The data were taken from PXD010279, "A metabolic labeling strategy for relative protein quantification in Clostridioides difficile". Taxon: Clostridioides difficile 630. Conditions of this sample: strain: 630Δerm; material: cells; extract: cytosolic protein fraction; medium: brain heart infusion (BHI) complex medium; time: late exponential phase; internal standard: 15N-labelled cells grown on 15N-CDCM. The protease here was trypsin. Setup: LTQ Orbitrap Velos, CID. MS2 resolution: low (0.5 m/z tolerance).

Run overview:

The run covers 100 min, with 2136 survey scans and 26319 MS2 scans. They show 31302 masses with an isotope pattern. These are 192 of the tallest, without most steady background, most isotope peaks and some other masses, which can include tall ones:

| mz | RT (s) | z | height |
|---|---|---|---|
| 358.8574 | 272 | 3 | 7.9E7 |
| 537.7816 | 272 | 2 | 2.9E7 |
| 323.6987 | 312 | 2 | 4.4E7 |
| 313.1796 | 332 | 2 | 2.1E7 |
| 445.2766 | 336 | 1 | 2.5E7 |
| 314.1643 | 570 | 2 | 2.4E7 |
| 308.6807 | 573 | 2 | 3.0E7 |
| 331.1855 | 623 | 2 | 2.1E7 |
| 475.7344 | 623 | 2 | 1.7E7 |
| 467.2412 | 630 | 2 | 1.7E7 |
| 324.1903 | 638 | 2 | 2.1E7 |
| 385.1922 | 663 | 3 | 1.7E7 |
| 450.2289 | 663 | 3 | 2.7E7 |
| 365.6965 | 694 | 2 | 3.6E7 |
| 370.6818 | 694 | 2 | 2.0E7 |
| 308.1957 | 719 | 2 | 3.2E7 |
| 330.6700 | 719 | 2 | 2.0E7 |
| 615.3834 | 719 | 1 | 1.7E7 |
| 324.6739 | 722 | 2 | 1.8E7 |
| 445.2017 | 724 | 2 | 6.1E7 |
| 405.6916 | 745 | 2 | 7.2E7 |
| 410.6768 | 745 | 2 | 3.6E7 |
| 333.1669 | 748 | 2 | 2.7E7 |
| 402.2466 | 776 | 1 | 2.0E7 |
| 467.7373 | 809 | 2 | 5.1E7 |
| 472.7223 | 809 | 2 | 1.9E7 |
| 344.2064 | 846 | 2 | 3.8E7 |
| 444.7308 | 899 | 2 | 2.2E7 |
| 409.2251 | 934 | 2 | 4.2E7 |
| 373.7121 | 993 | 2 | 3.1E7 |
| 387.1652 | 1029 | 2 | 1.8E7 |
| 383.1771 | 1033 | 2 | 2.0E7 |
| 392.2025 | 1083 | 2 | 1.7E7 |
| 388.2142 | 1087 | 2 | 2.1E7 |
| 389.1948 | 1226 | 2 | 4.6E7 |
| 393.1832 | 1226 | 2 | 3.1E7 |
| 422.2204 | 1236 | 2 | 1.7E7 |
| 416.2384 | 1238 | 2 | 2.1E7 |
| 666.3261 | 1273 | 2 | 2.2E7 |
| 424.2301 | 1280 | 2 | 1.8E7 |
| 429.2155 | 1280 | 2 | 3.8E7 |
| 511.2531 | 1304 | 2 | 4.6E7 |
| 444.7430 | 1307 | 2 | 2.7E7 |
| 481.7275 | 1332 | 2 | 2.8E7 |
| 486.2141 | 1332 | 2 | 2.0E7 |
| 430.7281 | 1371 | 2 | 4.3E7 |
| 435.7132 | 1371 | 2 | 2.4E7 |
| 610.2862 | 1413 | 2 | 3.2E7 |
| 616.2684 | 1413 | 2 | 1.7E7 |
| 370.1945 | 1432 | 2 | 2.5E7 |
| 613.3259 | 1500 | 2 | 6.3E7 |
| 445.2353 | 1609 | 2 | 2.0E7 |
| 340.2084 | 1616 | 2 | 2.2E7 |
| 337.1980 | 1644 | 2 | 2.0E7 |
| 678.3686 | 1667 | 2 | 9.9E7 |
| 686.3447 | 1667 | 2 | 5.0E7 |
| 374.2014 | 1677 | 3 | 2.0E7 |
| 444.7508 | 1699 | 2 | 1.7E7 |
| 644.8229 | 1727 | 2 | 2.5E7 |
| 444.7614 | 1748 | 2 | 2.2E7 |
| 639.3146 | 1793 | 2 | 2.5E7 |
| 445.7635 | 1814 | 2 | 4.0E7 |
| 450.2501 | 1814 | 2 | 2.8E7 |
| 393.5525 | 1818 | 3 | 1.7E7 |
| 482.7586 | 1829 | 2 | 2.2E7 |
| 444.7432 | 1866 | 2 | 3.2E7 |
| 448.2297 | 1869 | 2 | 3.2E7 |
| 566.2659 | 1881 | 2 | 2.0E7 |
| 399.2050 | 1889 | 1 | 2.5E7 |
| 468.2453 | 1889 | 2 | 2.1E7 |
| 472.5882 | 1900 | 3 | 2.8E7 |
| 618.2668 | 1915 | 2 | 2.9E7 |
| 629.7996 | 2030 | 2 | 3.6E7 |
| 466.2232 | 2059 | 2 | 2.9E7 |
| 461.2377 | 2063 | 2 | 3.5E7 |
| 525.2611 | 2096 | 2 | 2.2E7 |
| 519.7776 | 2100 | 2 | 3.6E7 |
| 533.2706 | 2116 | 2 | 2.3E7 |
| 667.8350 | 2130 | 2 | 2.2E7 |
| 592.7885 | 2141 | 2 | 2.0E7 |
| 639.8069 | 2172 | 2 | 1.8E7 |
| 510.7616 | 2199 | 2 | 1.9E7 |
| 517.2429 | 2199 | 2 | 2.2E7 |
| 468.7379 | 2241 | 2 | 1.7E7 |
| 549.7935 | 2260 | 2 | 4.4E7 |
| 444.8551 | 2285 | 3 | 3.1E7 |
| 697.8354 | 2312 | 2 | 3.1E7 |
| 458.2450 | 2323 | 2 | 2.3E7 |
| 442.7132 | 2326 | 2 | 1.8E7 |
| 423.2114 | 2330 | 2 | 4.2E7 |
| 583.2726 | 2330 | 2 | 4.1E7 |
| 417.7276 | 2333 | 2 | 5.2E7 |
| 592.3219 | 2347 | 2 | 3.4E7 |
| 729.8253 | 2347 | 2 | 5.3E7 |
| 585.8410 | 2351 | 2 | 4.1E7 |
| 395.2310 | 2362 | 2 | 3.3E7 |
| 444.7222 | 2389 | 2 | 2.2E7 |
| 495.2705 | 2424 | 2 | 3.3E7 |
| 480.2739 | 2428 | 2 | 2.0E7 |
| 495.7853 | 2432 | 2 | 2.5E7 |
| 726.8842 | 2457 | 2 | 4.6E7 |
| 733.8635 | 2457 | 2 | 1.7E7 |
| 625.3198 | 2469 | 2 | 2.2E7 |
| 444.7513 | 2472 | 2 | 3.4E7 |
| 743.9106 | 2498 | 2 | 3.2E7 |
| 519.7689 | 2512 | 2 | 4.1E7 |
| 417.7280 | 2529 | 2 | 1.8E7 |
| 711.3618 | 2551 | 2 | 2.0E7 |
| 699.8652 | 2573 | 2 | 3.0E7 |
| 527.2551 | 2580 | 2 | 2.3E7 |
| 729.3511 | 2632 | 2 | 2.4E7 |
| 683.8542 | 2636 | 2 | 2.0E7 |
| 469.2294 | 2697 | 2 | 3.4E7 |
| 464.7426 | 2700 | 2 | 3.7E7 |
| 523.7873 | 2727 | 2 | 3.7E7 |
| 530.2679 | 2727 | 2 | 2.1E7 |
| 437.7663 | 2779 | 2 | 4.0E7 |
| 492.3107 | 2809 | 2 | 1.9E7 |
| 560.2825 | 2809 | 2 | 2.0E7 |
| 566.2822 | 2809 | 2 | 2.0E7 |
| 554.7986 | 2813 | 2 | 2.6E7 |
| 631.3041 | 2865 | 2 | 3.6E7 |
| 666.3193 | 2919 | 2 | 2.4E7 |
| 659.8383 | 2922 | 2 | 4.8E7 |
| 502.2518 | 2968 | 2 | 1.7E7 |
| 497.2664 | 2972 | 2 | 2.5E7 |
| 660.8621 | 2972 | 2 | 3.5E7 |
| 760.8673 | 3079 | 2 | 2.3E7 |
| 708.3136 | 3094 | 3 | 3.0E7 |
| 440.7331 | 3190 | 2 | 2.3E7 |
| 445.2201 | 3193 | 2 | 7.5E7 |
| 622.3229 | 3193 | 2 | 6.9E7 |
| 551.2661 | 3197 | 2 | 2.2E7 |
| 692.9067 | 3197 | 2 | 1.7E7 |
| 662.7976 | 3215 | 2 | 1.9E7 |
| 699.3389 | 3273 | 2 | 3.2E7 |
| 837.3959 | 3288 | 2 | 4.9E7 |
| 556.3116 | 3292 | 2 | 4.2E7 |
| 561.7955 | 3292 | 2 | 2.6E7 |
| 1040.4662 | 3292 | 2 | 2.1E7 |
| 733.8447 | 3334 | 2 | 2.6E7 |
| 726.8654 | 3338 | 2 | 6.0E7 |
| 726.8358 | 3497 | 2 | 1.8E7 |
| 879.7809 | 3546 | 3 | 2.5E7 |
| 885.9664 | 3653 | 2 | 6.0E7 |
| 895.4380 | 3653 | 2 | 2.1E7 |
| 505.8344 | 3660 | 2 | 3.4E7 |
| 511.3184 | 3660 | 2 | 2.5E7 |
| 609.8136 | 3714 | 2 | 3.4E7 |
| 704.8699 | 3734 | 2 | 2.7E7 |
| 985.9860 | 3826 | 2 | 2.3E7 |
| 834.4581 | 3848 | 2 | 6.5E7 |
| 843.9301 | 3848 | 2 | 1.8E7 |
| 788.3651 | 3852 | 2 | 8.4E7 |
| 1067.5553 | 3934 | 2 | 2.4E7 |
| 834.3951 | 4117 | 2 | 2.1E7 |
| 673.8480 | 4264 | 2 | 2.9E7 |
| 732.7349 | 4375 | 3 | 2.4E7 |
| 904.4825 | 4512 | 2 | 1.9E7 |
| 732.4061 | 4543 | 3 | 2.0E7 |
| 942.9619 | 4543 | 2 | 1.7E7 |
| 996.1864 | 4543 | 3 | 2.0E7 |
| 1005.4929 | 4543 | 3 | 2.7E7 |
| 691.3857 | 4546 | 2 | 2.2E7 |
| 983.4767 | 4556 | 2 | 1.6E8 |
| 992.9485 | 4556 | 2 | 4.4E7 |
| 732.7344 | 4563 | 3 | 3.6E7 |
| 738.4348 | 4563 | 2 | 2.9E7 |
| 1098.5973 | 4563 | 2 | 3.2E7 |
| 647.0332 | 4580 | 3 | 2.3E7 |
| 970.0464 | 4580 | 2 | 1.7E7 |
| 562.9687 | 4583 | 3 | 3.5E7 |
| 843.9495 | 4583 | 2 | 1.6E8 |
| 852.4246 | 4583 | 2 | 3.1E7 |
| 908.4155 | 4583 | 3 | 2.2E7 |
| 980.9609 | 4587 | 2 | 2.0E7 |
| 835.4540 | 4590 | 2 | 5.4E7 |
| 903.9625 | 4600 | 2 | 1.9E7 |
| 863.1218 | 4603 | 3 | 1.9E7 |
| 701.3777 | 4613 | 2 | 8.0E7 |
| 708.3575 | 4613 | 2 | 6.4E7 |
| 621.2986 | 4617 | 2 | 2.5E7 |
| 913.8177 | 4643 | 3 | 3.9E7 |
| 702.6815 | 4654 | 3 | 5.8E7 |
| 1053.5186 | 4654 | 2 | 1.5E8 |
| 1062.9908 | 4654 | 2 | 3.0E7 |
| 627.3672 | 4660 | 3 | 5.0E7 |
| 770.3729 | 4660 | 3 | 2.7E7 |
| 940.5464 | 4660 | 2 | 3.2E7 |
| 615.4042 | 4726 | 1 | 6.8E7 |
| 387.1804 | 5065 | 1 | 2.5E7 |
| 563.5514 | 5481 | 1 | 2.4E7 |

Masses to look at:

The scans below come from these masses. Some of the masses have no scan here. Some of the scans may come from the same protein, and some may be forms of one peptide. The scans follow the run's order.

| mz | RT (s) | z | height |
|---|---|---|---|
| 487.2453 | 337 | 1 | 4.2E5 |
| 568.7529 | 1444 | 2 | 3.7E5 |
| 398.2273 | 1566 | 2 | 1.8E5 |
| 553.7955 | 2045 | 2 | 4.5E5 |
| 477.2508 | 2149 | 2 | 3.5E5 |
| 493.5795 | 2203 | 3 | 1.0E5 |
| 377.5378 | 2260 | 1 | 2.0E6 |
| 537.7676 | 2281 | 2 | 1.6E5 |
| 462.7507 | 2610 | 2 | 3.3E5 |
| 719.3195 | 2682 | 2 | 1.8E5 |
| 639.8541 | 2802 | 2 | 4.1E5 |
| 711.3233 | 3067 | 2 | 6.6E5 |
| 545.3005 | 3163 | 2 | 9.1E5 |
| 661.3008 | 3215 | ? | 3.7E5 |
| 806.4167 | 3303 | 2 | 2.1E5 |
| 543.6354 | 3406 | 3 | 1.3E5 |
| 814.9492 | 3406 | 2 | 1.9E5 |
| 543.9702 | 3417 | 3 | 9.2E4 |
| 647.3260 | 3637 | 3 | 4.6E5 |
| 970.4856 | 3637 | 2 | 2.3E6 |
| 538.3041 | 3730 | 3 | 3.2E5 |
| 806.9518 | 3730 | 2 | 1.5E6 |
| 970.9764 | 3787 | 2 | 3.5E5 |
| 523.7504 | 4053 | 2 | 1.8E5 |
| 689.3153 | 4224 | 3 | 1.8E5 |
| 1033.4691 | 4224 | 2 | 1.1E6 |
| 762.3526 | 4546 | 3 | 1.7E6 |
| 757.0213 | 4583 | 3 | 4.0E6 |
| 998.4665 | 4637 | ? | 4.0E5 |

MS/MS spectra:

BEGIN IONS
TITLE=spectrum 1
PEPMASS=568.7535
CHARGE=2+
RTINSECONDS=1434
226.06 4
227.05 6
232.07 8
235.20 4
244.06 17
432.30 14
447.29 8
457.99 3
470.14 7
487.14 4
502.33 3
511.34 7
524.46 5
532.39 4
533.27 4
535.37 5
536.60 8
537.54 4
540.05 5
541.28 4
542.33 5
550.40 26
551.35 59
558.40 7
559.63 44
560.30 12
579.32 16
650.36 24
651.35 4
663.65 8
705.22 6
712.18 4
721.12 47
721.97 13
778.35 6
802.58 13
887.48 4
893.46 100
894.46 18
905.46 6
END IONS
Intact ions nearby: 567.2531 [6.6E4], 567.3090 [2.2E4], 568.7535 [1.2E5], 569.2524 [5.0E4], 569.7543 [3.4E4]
Plausible peptides: {"DQN(+0.98)GAAM(+15.99)SLGR": "99%"}
Source protein: Formate acetyltransferase (plfB, Q189V5)
Identified fragments: y9 at 893.46; y7 at 721.12; prec-H2O(2+) at 559.63; y6 at 650.36; y9 M+1 at 894.46; b2 at 244.06; y5 at 579.32; y4 at 432.30; y7 M+1 at 721.97; y9(2+) at 447.29; y2 at 232.07; b6 at 558.40; b5-NH3 at 470.14; y10(2+) at 511.34; b7 at 705.22; b2-NH3 at 227.05; y8 at 778.35; b9 at 905.46; b2-H2O at 226.06; b5 at 487.14; b9-H2O at 887.48; y6 M+1 at 651.35

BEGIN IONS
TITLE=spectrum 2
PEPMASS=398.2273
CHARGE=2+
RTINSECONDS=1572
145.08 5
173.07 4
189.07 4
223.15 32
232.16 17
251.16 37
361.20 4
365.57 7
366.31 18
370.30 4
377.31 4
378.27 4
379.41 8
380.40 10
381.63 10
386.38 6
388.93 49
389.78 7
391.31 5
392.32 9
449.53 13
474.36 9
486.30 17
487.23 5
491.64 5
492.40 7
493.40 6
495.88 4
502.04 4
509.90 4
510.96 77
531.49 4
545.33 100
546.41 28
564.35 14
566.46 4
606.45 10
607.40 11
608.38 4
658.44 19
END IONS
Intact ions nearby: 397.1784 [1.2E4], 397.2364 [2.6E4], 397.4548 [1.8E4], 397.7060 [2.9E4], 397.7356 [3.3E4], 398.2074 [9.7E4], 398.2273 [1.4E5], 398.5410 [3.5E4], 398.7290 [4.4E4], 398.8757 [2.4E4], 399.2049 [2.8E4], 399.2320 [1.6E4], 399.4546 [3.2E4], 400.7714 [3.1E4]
Plausible peptides: {"HIALEGR": "99%"}
Source protein: Nitrilase (Carbon-nitrogen hydrolase) (CD630_28420, Q183S8)
Identified fragments: y5 at 545.33; prec-H2O(2+) at 388.93; b2 at 251.16; a2 at 223.15; y5 M+1 at 546.41; y6 at 658.44; y2 at 232.16; b5 at 564.35; y4 at 474.36; y3 at 361.20

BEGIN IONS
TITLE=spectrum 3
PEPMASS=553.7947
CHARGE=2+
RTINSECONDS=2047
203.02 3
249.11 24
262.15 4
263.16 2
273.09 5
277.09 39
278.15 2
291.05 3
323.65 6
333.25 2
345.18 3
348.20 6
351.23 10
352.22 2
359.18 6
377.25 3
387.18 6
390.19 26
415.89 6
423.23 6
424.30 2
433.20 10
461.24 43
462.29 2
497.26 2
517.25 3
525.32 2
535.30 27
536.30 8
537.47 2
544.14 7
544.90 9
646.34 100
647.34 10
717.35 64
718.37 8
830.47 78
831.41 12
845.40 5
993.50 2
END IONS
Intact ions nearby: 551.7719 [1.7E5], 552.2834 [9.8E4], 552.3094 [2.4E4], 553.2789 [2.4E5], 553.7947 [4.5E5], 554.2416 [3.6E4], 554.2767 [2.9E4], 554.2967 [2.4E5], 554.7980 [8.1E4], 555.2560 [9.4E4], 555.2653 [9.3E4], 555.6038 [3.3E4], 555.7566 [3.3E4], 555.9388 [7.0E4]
Plausible peptides: {"LYIAPTADSR": "99%"}
Source protein: Nitrilase (Carbon-nitrogen hydrolase) (CD630_28420, Q183S8)
Identified fragments: y6 at 646.34; y8 at 830.47; y7 at 717.35; b4 at 461.24; b2 at 277.09; b3 at 390.19; a2 at 249.11; y8 M+1 at 831.41; y6 M+1 at 647.34; a4 at 433.20; prec-H2O(2+) at 544.90; y7 M+1 at 718.37; y6(2+) at 323.65; y8(2+) at 415.89; b8 at 845.40; y2 at 262.15; y3 at 377.25; b4 M+1 at 462.29; y9(2+) at 497.26; y9 at 993.50

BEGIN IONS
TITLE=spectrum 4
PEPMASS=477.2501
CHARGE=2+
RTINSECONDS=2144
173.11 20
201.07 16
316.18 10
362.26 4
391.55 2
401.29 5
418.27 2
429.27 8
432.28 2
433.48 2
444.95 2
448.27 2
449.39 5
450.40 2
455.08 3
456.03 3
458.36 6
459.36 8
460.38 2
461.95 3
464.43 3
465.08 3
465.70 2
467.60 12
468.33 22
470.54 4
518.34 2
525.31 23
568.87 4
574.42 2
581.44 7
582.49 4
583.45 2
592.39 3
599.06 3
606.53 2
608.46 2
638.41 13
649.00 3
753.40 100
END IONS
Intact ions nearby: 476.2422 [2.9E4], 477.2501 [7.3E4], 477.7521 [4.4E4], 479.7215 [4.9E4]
Plausible peptides: {"SLDIYNTK": "99%"}
Source protein: Threonine-phosphate decarboxylase (CD630_26920, Q183C6)
Identified fragments: y6 at 753.40; y4 at 525.31; prec-H2O(2+) at 468.33; a2 at 173.11; b2 at 201.07; y5 at 638.41; b3 at 316.18; b4 at 429.27; a4 at 401.29; y3 at 362.26; b5 at 592.39; b5-H2O at 574.42

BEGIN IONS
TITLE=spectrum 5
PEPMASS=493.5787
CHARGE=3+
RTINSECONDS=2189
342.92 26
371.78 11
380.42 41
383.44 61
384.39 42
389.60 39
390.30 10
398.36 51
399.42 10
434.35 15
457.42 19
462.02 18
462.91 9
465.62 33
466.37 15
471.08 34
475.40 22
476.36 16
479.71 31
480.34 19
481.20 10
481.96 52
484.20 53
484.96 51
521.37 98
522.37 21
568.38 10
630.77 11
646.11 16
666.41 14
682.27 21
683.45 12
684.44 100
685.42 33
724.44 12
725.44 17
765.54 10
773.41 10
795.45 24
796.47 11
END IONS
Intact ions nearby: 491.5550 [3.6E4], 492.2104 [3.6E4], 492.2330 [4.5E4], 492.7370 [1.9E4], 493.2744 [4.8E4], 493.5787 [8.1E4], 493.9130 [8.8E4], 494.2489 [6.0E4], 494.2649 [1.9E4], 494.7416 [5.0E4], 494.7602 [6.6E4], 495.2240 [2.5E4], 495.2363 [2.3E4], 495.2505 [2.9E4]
Plausible peptides: {"STNHGANLYSLSSK": "99%"}
Source protein: Threonine-phosphate decarboxylase (CD630_26920, Q183C6)
Identified fragments: y6 at 684.44; y5 at 521.37; b8(2+) at 398.36; y6 M+1 at 685.42; b9(2+) at 479.71; y6(2+) at 342.92; b8 at 795.45; y5 M+1 at 522.37; b7 at 682.27; y12(2+) at 646.11; y4 at 434.35; y6-H2O at 666.41; b7 M+1 at 683.45; b8 M+1 at 796.47; b6 at 568.38

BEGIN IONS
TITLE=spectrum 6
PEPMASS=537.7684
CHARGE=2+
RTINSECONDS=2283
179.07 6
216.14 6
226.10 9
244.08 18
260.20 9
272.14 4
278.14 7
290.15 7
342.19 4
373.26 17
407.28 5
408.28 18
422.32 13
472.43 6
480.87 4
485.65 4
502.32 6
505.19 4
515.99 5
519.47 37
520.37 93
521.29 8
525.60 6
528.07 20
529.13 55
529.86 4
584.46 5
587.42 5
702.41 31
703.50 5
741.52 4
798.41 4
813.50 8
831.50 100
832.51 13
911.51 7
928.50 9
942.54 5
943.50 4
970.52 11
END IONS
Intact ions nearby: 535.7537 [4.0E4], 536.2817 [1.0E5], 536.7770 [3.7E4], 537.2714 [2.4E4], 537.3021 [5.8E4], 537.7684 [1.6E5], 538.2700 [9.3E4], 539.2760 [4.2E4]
Plausible peptides: {"NEEDDVLIK": "99%"}
Source protein: Ribosomal protein L11 methyltransferase (prmA, Q182D8)
Identified fragments: y7 at 831.50; prec-H2O(2+) at 529.13; y6 at 702.41; b2 at 244.08; b3 or y3 at 373.26; y7 M+1 at 832.51; b2-H2O at 226.10; y2 at 260.20; b8 at 928.50; y7-H2O at 813.50; b8-NH3 at 911.51; a2 at 216.14; y4 at 472.43; y5 at 587.42; y8-H2O at 942.54; y7-H2O(2+) at 407.28; y6 M+1 at 703.50; b7-NH3 at 798.41; y8(2+) at 480.87

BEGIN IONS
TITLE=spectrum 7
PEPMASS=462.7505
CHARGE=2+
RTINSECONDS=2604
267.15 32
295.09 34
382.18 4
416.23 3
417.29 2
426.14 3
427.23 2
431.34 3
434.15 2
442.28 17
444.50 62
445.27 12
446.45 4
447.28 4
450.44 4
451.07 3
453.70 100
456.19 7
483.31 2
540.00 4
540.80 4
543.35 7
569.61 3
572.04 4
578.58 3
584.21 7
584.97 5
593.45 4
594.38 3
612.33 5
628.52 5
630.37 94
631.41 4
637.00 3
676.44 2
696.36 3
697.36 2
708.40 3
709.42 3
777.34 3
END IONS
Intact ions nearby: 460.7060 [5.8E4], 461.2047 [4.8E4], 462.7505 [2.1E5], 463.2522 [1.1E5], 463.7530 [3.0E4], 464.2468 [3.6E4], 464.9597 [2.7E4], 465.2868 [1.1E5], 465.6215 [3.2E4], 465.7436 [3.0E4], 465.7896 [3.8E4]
Plausible peptides: {"FFSTPGIR": "99%"}
Source protein: Threonine-phosphate decarboxylase (CD630_26920, Q183C6)
Identified fragments: prec-H2O(2+) at 453.70; y6 at 630.37; b2 at 295.09; a2 at 267.15; y4 at 442.28; y5 at 543.35; y6-H2O at 612.33; y6 M+1 at 631.41; b3 at 382.18; y7 at 777.34; b4 at 483.31

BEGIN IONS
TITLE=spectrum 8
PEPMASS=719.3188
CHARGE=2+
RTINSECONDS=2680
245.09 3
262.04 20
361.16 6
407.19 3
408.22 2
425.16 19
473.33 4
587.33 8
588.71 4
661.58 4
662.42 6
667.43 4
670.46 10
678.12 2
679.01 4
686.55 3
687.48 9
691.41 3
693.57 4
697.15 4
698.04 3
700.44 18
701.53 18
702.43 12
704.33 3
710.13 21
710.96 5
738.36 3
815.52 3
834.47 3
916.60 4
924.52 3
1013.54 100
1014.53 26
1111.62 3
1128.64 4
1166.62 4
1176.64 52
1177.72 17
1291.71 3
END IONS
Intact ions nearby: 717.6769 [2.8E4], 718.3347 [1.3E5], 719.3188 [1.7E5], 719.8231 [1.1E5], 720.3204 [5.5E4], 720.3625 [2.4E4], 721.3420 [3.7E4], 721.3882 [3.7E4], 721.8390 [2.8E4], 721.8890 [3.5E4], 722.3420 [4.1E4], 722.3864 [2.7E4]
Plausible peptides: {"NM(+15.99)YPTDLNYYK": "99%"}
Source protein: Nitrilase (Carbon-nitrogen hydrolase) (CD630_28420, Q183S8)
Identified fragments: y8 at 1013.54; y9 at 1176.64; y8 M+1 at 1014.53; prec-H2O(2+) at 710.13; b2 at 262.04; b3 at 425.16; y5 at 700.44; y9 M+1 at 1177.72; y4 at 587.33; y10(2+) at 662.42; y7 at 916.60; b9 at 1128.64; y3 at 473.33; b6 at 738.36; y6 at 815.52; b9-NH3 at 1111.62; b3-H2O at 407.19; b7-NH3 at 834.47; b2-NH3 at 245.09; b10 at 1291.71

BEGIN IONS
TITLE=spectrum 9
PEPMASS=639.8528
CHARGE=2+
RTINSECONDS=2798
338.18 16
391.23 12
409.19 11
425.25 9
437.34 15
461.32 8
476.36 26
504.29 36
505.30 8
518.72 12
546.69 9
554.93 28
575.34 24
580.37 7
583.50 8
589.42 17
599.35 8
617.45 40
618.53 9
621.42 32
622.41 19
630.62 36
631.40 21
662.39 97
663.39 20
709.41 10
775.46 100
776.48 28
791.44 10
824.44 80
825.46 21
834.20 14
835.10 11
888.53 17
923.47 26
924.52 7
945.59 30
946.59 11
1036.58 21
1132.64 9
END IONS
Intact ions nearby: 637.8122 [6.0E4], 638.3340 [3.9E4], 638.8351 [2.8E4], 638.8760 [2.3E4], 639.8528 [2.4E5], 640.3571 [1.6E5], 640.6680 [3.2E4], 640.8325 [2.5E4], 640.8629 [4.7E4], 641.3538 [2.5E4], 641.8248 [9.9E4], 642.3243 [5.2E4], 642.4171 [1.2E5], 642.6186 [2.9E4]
Plausible peptides: {"LGYGLISNTNVK": "90%"}
Source protein: Threonine-phosphate decarboxylase (CD630_26920, Q183C6)
Identified fragments: y7 at 775.46; y6 at 662.39; b6 at 617.45; prec-H2O(2+) at 630.62; b5 at 504.29; y9 at 945.59; y10(2+) at 554.93; y7 M+1 at 776.48; a5 at 476.36; y5 at 575.34; y6 M+1 at 663.39; y8 at 888.53; a6 at 589.42; b4 at 391.23; y9 M+1 at 946.59; b6 M+1 at 618.53; b11 at 1132.64; b6-H2O at 599.35; b5 M+1 at 505.30; y11(2+) at 583.50; y4 at 461.32

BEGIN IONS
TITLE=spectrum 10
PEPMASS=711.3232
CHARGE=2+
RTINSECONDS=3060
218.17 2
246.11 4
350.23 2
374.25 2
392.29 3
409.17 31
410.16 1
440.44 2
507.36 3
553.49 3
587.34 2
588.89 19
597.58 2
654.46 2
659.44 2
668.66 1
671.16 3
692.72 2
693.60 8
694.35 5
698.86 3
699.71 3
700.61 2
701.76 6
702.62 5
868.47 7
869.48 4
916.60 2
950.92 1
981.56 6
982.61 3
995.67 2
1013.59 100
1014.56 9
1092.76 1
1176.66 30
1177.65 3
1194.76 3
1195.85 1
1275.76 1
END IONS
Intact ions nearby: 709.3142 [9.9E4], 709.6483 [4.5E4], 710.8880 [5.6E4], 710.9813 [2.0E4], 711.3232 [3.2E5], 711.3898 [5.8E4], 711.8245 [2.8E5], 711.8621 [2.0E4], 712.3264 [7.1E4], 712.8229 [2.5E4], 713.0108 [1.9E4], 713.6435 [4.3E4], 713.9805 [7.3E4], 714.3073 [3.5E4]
Relative to scan 8, the neutral mass is about 15.99 Da lighter. Shared peaks include scan 8's y4, y8 and y9. Moved by the same mass, divided by the ion's charge: scan 8's b2 to 246.11, b3 to 409.17, y10(2+) to 654.46.
Plausible peptides: {"NMYPTDLNYYK": "99%"}
Source protein: Nitrilase (Carbon-nitrogen hydrolase) (CD630_28420, Q183S8)
Identified fragments: y8 at 1013.59; b3 at 409.17; y9 at 1176.66; y9(2+) at 588.89; y8 M+1 at 1014.56; a6 at 694.35; b2 at 246.11; y9 M+1 at 1177.65; y8(2+) at 507.36; b3-NH3 at 392.29; y4 at 587.34; y10(2+) at 654.46; a2 at 218.17; b3 M+1 at 410.16

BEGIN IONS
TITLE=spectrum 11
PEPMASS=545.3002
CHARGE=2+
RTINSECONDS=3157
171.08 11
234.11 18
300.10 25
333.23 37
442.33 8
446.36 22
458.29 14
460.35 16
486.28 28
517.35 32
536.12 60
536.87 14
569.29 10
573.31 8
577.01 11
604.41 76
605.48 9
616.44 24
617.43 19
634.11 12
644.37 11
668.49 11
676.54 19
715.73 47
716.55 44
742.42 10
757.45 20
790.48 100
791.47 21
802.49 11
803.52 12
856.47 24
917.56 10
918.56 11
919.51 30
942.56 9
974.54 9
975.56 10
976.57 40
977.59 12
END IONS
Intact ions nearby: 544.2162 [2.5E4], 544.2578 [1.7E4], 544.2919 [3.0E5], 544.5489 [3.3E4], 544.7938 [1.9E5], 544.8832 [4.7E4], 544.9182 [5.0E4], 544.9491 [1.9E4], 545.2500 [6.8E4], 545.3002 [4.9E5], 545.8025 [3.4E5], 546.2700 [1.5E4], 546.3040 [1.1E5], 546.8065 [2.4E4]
Plausible peptides: {"LGEWSAIVSK": "99%"}
Source protein: Ribosomal protein L11 methyltransferase (prmA, Q182D8)
Identified fragments: y7 at 790.48; y6 at 604.41; prec-H2O(2+) at 536.12; y9 at 976.57; y3 at 333.23; y5 at 517.35; y8 at 919.51; b4 at 486.28; b3 at 300.10; b8 at 856.47; y4 at 446.36; y7 M+1 at 791.47; b7 at 757.45; y2 at 234.11; y8(2+) at 460.35; a4 at 458.29; y9 M+1 at 977.59; b2 at 171.08; b6 at 644.37; y6 M+1 at 605.48; b5 at 573.31

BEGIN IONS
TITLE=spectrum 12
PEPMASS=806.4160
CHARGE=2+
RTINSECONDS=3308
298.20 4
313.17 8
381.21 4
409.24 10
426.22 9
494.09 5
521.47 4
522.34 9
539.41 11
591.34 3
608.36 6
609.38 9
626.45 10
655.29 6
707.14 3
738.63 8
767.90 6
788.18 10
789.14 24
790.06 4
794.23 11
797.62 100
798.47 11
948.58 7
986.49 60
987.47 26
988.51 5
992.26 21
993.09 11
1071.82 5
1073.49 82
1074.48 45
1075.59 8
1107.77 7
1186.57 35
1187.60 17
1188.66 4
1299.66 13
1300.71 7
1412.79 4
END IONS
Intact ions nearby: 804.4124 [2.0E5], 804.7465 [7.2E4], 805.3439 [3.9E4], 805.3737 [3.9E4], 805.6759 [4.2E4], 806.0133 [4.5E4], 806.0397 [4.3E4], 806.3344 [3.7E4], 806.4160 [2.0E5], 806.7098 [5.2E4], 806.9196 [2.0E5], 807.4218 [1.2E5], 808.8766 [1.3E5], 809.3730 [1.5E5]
Plausible peptides: {"QALLLSPAYSEYEK": "99%"}
Source protein: Threonine-phosphate decarboxylase (CD630_26920, Q183C6)
Identified fragments: prec-H2O(2+) at 797.62; y9 at 1073.49; y8 at 986.49; y9 M+1 at 1074.48; y10 at 1186.57; y8 M+1 at 987.47; y10 M+1 at 1187.60; y11 at 1299.66; b5 at 539.41; b6 at 626.45; b4-NH3 at 409.24; b6-NH3 at 609.38; b5-NH3 at 522.34; b4 at 426.22; b3 at 313.17; y11 M+1 at 1300.71; y5 at 655.29; b6-H2O at 608.36; b5-H2O at 521.47; y12 at 1412.79; y12(2+) at 707.14

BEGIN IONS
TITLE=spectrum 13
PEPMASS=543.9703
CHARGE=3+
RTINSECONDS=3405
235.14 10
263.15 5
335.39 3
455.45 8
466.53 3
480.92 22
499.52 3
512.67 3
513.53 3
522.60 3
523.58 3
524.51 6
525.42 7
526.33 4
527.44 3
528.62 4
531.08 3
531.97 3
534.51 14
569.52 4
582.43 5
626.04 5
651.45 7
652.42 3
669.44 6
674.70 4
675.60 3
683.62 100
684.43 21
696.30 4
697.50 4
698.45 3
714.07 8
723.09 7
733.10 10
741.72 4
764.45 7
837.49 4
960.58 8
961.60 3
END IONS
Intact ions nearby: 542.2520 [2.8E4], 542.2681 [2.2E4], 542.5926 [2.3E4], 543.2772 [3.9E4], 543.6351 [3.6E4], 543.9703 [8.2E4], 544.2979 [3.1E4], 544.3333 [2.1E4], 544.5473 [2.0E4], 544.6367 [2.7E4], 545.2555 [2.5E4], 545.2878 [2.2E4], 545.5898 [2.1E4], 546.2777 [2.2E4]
Plausible peptides: {"IAVVQASPVIM(+15.99)DLEK picked at isotope +1": "85%"}
Source protein: Nitrilase (Carbon-nitrogen hydrolase) (CD630_28420, Q183S8)
Identified fragments: y8(2+) or b10-H2O(2+) at 480.92; b14-H2O(2+) at 733.10; y13-H2O(2+) at 714.07; y8 at 960.58; y13(2+) at 723.09; y6 at 764.45; b7 at 669.44; y9(2+) at 524.51; b6 at 582.43; b7(2+) at 335.39

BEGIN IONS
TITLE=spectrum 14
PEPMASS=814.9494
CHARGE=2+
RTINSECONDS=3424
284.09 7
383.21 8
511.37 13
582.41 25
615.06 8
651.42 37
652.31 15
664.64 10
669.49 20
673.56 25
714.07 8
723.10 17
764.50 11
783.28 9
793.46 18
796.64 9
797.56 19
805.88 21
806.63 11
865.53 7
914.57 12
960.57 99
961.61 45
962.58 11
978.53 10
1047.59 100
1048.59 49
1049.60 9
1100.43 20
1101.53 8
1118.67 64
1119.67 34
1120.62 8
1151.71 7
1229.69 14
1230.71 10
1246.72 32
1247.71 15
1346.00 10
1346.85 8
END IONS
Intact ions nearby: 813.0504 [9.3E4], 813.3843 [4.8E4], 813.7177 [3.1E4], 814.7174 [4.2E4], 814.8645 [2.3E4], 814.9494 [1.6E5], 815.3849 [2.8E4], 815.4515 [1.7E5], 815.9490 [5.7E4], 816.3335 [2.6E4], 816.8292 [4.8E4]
Plausible peptides: {"IAVVQASPVIM(+15.99)DLEK": "99%"}
Source protein: Nitrilase (Carbon-nitrogen hydrolase) (CD630_28420, Q183S8)
Identified fragments: y9 at 1047.59; y8 at 960.57; y10 at 1118.67; y9 M+1 at 1048.59; y8 M+1 at 961.61; y5 at 651.42; y10 M+1 at 1119.67; y11 at 1246.72; b6 at 582.41; y12(2+) at 673.56; prec-H2O(2+) at 805.88; b7 at 669.49; y13(2+) at 723.10; y11 M+1 at 1247.71; y5 M+1 at 652.31; y11-NH3 at 1229.69; b5 at 511.37; y6 at 764.50; y12-H2O(2+) at 664.64; b10 at 978.53; y11-NH3 M+1 at 1230.71; b4 at 383.21; y13-H2O(2+) at 714.07; y11-H2O(2+) at 615.06; b9 at 865.53; b3 at 284.09

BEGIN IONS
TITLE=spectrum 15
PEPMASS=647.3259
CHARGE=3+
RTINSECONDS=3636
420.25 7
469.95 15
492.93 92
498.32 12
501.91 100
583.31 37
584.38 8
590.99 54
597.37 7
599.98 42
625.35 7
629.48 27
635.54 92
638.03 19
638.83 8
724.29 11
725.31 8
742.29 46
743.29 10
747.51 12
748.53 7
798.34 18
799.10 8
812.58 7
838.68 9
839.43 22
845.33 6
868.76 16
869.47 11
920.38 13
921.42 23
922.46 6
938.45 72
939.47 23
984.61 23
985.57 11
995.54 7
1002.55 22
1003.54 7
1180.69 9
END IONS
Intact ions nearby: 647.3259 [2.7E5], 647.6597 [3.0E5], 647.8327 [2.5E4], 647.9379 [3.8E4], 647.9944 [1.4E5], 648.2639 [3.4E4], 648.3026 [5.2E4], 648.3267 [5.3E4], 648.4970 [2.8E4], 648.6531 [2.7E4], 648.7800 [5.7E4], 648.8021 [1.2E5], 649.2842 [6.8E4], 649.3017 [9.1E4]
Plausible peptides: {"YYDNSVPVPSATTDLLGK": "60%"}
Source protein: Nitrilase (Carbon-nitrogen hydrolase) (CD630_28420, Q183S8), if the peptide is right
Identified fragments: y10(2+) at 501.91; y10-H2O(2+) at 492.93; b8 at 938.45; y12-H2O(2+) at 590.99; b6 at 742.29; y12(2+) at 599.98; b8 M+1 at 939.47; b8-NH3 at 921.42; y10 at 1002.55; b7 at 839.43; b16(2+) at 868.76; b8(2+) at 469.95; b8-H2O at 920.38; y7 at 747.51; b6-H2O at 724.29; b6 M+1 at 743.29; y12-H2O at 1180.69; b11(2+) at 597.37; b7(2+) at 420.25; b5-H2O at 625.35; y10 M+1 at 1003.54; y7 M+1 at 748.53; b15(2+) at 812.58; b8-NH3 M+1 at 922.46

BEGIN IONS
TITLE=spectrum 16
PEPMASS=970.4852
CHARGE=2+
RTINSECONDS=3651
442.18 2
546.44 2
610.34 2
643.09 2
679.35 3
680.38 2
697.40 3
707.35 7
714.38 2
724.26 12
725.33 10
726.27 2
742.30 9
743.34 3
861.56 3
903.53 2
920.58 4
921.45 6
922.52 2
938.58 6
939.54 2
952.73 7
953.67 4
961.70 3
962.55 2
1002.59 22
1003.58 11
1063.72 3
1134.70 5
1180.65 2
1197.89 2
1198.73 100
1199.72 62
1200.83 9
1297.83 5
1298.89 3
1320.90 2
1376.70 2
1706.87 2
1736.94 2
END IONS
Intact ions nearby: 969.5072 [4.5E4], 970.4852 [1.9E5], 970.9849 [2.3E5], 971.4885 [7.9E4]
Plausible peptides: {"YYDNSVPVPSATTDLLGK": "90%"}
Source protein: Nitrilase (Carbon-nitrogen hydrolase) (CD630_28420, Q183S8)
Identified fragments: y12 at 1198.73; y12 M+1 at 1199.72; y10 at 1002.59; b6-H2O at 724.26; y10 M+1 at 1003.58; b6 at 742.30; b8-NH3 at 921.45; b8 at 938.58; y13 at 1297.83; b8-H2O at 920.58; y13 M+1 at 1298.89; b6 M+1 at 743.34; prec-H2O(2+) at 961.70; b8-NH3 M+1 at 922.52; b8 M+1 at 939.54; b3 at 442.18; a6 at 714.38; y12-H2O at 1180.65; b16 at 1736.94

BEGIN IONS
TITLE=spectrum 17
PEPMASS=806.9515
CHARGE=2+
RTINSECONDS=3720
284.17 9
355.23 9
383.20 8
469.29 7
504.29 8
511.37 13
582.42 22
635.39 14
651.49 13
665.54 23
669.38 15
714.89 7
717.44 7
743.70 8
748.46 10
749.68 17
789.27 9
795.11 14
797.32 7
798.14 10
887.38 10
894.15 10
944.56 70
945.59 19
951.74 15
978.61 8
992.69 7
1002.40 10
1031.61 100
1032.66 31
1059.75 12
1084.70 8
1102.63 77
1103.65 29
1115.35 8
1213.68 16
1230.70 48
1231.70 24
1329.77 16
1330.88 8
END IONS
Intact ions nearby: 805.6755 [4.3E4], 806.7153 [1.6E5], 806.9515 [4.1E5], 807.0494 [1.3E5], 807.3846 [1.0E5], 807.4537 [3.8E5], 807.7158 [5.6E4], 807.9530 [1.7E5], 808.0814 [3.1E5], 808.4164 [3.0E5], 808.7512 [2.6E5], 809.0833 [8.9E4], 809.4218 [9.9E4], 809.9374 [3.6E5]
Compared with scan 14, this peptide measures about 16.00 Da lighter. The peaks in common include that scan's b3, b4, b5, b6, b7 and b10. Shifted by that mass: that scan's y5 to 635.39, y6 to 748.46, y8 to 944.56, y9 to 1031.61, y10 to 1102.63.
Plausible peptides: {"IAVVQASPVIMDLEK": "99%"}
Source protein: Nitrilase (Carbon-nitrogen hydrolase) (CD630_28420, Q183S8)
Identified fragments: y9 at 1031.61; y10 at 1102.63; y8 at 944.56; y11 at 1230.70; y9 M+1 at 1032.66; y10 M+1 at 1103.65; y11 M+1 at 1231.70; y12(2+) at 665.54; b6 at 582.42; y8 M+1 at 945.59; y11-NH3 at 1213.68; y12 at 1329.77; b7 at 669.38; y5 at 635.39; b7-H2O at 651.49; b5 at 511.37; prec-H2O(2+) at 798.14; y6 at 748.46; a4 at 355.23; b3 at 284.17; y10-H2O at 1084.70; b4 at 383.20; y12 M+1 at 1330.88; y4 at 504.29; b10 at 978.61; y13(2+) at 714.89

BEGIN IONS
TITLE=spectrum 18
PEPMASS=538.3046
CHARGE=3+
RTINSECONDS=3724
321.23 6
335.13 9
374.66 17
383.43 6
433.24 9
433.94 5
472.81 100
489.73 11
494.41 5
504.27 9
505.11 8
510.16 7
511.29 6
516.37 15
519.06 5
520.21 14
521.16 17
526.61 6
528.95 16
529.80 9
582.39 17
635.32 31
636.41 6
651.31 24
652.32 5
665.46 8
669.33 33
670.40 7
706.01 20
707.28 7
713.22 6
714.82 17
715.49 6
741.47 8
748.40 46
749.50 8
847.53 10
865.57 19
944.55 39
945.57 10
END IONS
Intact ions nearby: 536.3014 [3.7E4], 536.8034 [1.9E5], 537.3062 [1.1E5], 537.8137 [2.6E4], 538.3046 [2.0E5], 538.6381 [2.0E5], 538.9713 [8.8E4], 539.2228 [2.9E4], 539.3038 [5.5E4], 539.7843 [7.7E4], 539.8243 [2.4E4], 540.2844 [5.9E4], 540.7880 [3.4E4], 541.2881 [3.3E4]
Same neutral mass as scan 17, at another charge and at about the same time. Recurring here: that scan's b6, y4, y5, y6, y8, y12(2+) and y13(2+).
Plausible peptides: {"IAVVQASPVIMDLEK": "99%"}
Source protein: Nitrilase (Carbon-nitrogen hydrolase) (CD630_28420, Q183S8)
Identified fragments: y8(2+) at 472.81; y6 at 748.40; y8 at 944.55; b7 or b13(2+) at 669.33; y5 at 635.32; y13-H2O(2+) at 706.01; b9 at 865.57; b6 at 582.39; y6(2+) or b8-H2O(2+) at 374.66; y13(2+) at 714.82; y9(2+) at 516.37; b10(2+) at 489.73; y8 M+1 at 945.57; y7 at 847.53; b9(2+) at 433.24; b7(2+) at 335.13; y4 at 504.27; y14-H2O(2+) at 741.47; y12(2+) at 665.46; y6 M+1 at 749.50; y5 M+1 at 636.41; b5-NH3 at 494.41

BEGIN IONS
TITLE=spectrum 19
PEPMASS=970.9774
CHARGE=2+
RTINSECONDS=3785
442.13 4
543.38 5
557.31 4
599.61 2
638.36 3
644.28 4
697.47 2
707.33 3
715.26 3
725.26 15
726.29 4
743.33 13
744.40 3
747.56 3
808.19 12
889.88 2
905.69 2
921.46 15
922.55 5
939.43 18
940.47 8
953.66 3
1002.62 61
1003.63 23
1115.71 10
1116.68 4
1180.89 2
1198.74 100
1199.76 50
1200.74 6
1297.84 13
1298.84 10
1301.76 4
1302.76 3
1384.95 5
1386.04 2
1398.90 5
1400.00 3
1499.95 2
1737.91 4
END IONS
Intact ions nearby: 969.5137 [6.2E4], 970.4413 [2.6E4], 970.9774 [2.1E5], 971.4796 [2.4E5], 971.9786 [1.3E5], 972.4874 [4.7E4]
Compared with scan 16, the neutral mass is about 0.98 Da heavier. Recurring here: scan 16's b3, y10, y12 and y13.
Plausible peptides: {"YYDN(+0.98)SVPVPSATTDLLGK": "98%"}
Source protein: Nitrilase (Carbon-nitrogen hydrolase) (CD630_28420, Q183S8)
Identified fragments: y12 at 1198.74; y10 at 1002.62; y12 M+1 at 1199.76; y10 M+1 at 1003.63; b8 at 939.43; b8-H2O at 921.46; b6-H2O at 725.26; b6 at 743.33; y13 at 1297.84; y16(2+) at 808.19; y13 M+1 at 1298.84; b8 M+1 at 940.47; y14 at 1384.95; b3 at 442.13; b4 at 557.31; b5 at 644.28; b16 at 1737.91; y7 at 747.56; a6 at 715.26; b6 M+1 at 744.40; y15 at 1499.95; y14 M+1 at 1386.04; y9 at 905.69

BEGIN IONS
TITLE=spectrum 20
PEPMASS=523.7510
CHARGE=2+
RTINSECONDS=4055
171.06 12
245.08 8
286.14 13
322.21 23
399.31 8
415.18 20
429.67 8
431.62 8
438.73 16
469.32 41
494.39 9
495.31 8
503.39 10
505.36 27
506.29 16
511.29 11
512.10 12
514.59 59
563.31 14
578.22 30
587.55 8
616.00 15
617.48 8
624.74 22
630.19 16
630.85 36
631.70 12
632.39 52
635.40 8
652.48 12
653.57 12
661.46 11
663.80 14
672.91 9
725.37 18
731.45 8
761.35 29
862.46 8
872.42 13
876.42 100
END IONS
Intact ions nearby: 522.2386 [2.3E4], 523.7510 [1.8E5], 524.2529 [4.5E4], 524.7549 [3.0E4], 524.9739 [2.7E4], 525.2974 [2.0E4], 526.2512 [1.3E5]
Plausible peptides: {"GLDEYFFR": "99%"}
Source protein: Threonine-phosphate decarboxylase (CD630_26920, Q183C6)
Identified fragments: y6 at 876.42; prec-H2O(2+) at 514.59; y4 at 632.39; y3 at 469.32; b5 at 578.22; y5 at 761.35; y2 at 322.21; b4 at 415.18; b6 at 725.37; y6(2+) at 438.73; b7 at 872.42; b3 at 286.14; b2 at 171.06; y6-H2O(2+) at 429.67

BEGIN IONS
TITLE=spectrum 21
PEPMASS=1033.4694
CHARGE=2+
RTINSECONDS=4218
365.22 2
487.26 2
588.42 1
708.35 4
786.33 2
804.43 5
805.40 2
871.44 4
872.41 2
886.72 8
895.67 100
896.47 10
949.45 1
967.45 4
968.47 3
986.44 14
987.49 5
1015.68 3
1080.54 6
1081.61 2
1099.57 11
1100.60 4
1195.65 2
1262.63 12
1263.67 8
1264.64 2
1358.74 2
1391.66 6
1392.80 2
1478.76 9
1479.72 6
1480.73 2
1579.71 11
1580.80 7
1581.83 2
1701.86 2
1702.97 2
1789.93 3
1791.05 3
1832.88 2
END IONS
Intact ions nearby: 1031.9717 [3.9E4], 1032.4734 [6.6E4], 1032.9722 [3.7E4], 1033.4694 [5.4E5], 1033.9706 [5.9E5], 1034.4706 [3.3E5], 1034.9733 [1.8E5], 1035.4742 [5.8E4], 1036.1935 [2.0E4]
Plausible peptides: {"FEPITSEYLDYDEVMSK": "99%"}
Source protein: Formate acetyltransferase (plfB, Q189V5)
Identified fragments: y15(2+) at 895.67; y8 at 986.44; y10 at 1262.63; y13 at 1579.71; y9 at 1099.57; y12 at 1478.76; y10 M+1 at 1263.67; y13 M+1 at 1580.80; y12 M+1 at 1479.72; b9 at 1080.54; y11 at 1391.66; y8 M+1 at 987.49; b7 at 804.43; b8 at 967.45; y7 at 871.44; y9 M+1 at 1100.60; y6 at 708.35; y15 M+1 at 1791.05; y15 at 1789.93; b10 at 1195.65; y11 M+1 at 1392.80; b14 at 1701.86; b7-H2O at 786.33; y7 M+1 at 872.41; b7 M+1 at 805.40; b14 M+1 at 1702.97; b11 at 1358.74; b15 at 1832.88; y3 at 365.22; b4 at 487.26; b8-H2O at 949.45; b5 at 588.42

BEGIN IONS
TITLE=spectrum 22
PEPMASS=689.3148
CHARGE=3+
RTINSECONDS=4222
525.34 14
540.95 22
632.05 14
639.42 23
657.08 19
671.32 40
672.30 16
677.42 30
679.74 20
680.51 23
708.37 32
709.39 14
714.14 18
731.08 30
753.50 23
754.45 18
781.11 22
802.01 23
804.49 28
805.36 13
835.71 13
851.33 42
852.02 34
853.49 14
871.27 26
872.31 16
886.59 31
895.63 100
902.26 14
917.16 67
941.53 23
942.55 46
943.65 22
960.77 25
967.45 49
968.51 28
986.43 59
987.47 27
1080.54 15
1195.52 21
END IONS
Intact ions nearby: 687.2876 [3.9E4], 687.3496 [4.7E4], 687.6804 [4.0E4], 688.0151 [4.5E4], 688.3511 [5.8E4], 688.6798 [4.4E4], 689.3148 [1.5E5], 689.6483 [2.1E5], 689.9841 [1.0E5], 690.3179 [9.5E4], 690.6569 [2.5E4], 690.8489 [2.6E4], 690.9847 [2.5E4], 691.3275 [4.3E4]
The same neutral mass as scan 21, at another charge and at about the same time. Shared peaks include scan 21's b7, b8, b9, b10, y6, y7, y8 and y15(2+).
Plausible peptides: {"FEPITSEYLDYDEVMSK": "90%"}
Source protein: Formate acetyltransferase (plfB, Q189V5)
Identified fragments: y15(2+) at 895.63; b15(2+) at 917.16; y8 at 986.43; b8 at 967.45; b14(2+) at 851.33; y6 at 708.37; y15-H2O(2+) at 886.59; b8 M+1 at 968.51; b7 at 804.49; y8 M+1 at 987.47; y7 at 871.27; b16(2+) at 960.77; b13(2+) at 802.01; b9(2+) at 540.95; b10 at 1195.52; b11(2+) at 679.74; y7 M+1 at 872.31; b9 at 1080.54; y10(2+) at 632.05; y6 M+1 at 709.39; b7 M+1 at 805.36

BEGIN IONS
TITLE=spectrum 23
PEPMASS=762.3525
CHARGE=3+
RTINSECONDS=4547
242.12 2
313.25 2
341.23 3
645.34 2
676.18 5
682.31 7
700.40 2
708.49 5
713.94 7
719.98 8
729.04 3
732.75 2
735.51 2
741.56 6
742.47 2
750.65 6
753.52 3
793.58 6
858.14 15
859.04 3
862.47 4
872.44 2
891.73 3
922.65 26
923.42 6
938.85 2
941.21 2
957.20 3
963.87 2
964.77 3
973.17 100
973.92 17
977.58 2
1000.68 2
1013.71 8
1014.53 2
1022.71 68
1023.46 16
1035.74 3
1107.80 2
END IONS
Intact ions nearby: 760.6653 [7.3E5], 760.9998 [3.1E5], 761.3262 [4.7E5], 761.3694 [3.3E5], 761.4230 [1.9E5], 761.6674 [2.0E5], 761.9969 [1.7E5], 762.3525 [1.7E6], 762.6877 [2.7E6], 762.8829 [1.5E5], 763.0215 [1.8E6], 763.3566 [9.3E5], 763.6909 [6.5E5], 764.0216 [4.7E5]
Plausible peptides: {"AGIVTEEELQEYMDHFVM(+15.99)K": "45%", "AGIVTEEELQEYM(+15.99)DHFVMK": "40%"}
Source protein: Formate acetyltransferase (plfB, Q189V5)
Identified fragments (first sequence): y15(2+) at 973.17; y16(2+) at 1022.71; y14(2+) at 922.65; y13(2+) at 858.14; y16-H2O(2+) at 1013.71; y17(3+) or y11-H2O(2+) at 719.98; y12(2+) at 793.58; b4 at 341.23; y11(2+) at 729.04; b3 at 242.12; y18(2+) at 1107.80; b7 at 700.40

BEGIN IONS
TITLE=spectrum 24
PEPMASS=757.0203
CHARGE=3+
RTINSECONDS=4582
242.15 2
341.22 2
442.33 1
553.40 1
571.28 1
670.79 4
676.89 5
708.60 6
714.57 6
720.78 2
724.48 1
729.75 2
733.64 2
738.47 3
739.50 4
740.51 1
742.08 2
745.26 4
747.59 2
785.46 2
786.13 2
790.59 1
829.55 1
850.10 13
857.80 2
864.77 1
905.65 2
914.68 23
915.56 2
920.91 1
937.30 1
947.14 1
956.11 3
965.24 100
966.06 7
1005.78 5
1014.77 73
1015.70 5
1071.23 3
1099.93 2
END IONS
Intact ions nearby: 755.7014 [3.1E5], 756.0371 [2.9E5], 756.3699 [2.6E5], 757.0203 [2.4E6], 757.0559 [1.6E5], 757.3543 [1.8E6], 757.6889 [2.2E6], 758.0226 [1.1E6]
Plausible peptides: {"AGIVTEEELQEYMDHFVMK": "99%"}
Source protein: Formate acetyltransferase (plfB, Q189V5)
Identified fragments: y15(2+) at 965.24; y16(2+) at 1014.77; y14(2+) at 914.68; y13(2+) at 850.10; y17(3+) at 714.57; y16(3+) at 676.89; y17(2+) at 1071.23; y15-H2O(2+) at 956.11; b13-H2O(2+) at 738.47; y11(2+) at 720.78; y18(3+) at 733.64; b3 at 242.15; b13(2+) at 747.59; b4 at 341.22; y12(2+) at 785.46

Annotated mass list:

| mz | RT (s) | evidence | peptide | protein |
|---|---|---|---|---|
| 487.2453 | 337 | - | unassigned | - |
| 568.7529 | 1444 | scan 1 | DQN(+0.98)GAAM(+15.99)SLGR | plfB |
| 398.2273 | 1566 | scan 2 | HIALEGR | Nitrilase (Carbon-nitrogen hydrolase) (Q183S8) |
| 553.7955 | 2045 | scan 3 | LYIAPTADSR | Nitrilase (Carbon-nitrogen hydrolase) (Q183S8) |
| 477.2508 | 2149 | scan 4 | SLDIYNTK | Threonine-phosphate decarboxylase (Q183C6) |
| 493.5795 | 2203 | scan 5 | STNHGANLYSLSSK | Threonine-phosphate decarboxylase (Q183C6) |
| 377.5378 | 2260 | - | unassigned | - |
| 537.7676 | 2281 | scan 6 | NEEDDVLIK | prmA |
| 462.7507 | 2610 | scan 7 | FFSTPGIR | Threonine-phosphate decarboxylase (Q183C6) |
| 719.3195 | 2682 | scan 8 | NM(+15.99)YPTDLNYYK | Nitrilase (Carbon-nitrogen hydrolase) (Q183S8) |
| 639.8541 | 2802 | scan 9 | LGYGLISNTNVK | Threonine-phosphate decarboxylase (Q183C6) |
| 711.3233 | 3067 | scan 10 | NMYPTDLNYYK | Nitrilase (Carbon-nitrogen hydrolase) (Q183S8) |
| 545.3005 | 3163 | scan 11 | LGEWSAIVSK | prmA |
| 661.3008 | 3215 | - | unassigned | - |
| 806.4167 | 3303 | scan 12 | QALLLSPAYSEYEK | Threonine-phosphate decarboxylase (Q183C6) |
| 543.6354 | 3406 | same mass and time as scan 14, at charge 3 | IAVVQASPVIM(+15.99)DLEK | Nitrilase (Carbon-nitrogen hydrolase) (Q183S8) |
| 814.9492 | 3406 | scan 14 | IAVVQASPVIM(+15.99)DLEK | Nitrilase (Carbon-nitrogen hydrolase) (Q183S8) |
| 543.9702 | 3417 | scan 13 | IAVVQASPVIM(+15.99)DLEK picked at isotope +1 | Nitrilase (Carbon-nitrogen hydrolase) (Q183S8) |
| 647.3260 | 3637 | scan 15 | YYDNSVPVPSATTDLLGK (uncertain) | Nitrilase (Carbon-nitrogen hydrolase) (Q183S8), if the peptide is right |
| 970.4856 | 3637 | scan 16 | YYDNSVPVPSATTDLLGK | Nitrilase (Carbon-nitrogen hydrolase) (Q183S8) |
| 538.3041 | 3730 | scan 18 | IAVVQASPVIMDLEK | Nitrilase (Carbon-nitrogen hydrolase) (Q183S8) |
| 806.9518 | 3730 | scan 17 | IAVVQASPVIMDLEK | Nitrilase (Carbon-nitrogen hydrolase) (Q183S8) |
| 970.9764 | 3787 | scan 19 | YYDN(+0.98)SVPVPSATTDLLGK | Nitrilase (Carbon-nitrogen hydrolase) (Q183S8) |
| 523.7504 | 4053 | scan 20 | GLDEYFFR | Threonine-phosphate decarboxylase (Q183C6) |
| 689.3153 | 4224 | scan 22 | FEPITSEYLDYDEVMSK | plfB |
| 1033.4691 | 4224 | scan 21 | FEPITSEYLDYDEVMSK | plfB |
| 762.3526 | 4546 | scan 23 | AGIVTEEELQEYMDHFVM(+15.99)K (site uncertain) | plfB |
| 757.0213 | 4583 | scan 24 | AGIVTEEELQEYMDHFVMK | plfB |
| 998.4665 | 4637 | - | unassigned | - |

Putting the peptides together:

- Scans 1, 21, 22, 23 and 24: 3 peptides of Formate acetyltransferase (plfB, Q189V5). These scans cover residues 257-267, 282-300 and 450-466 of its 743 residues.
- Scans 2, 3, 8, 10, 13, 14, 16, 17, 18 and 19: 5 peptides of Nitrilase (Carbon-nitrogen hydrolase) (CD630_28420, Q183S8). These scans cover residues 10-24, 78-95, 192-201, 210-216 and 229-239 of its 308 residues. Scan 15 may belong here too.
- Scans 4, 5, 7, 9, 12 and 20: 6 peptides of Threonine-phosphate decarboxylase (CD630_26920, Q183C6). These scans cover residues 2-15, 97-110, 214-233, 286-293 and 330-337 of its 358 residues.
- Scans 6 and 11: 2 peptides of Ribosomal protein L11 methyltransferase (prmA, Q182D8). These scans cover residues 60-68 and 303-312 of its 315 residues.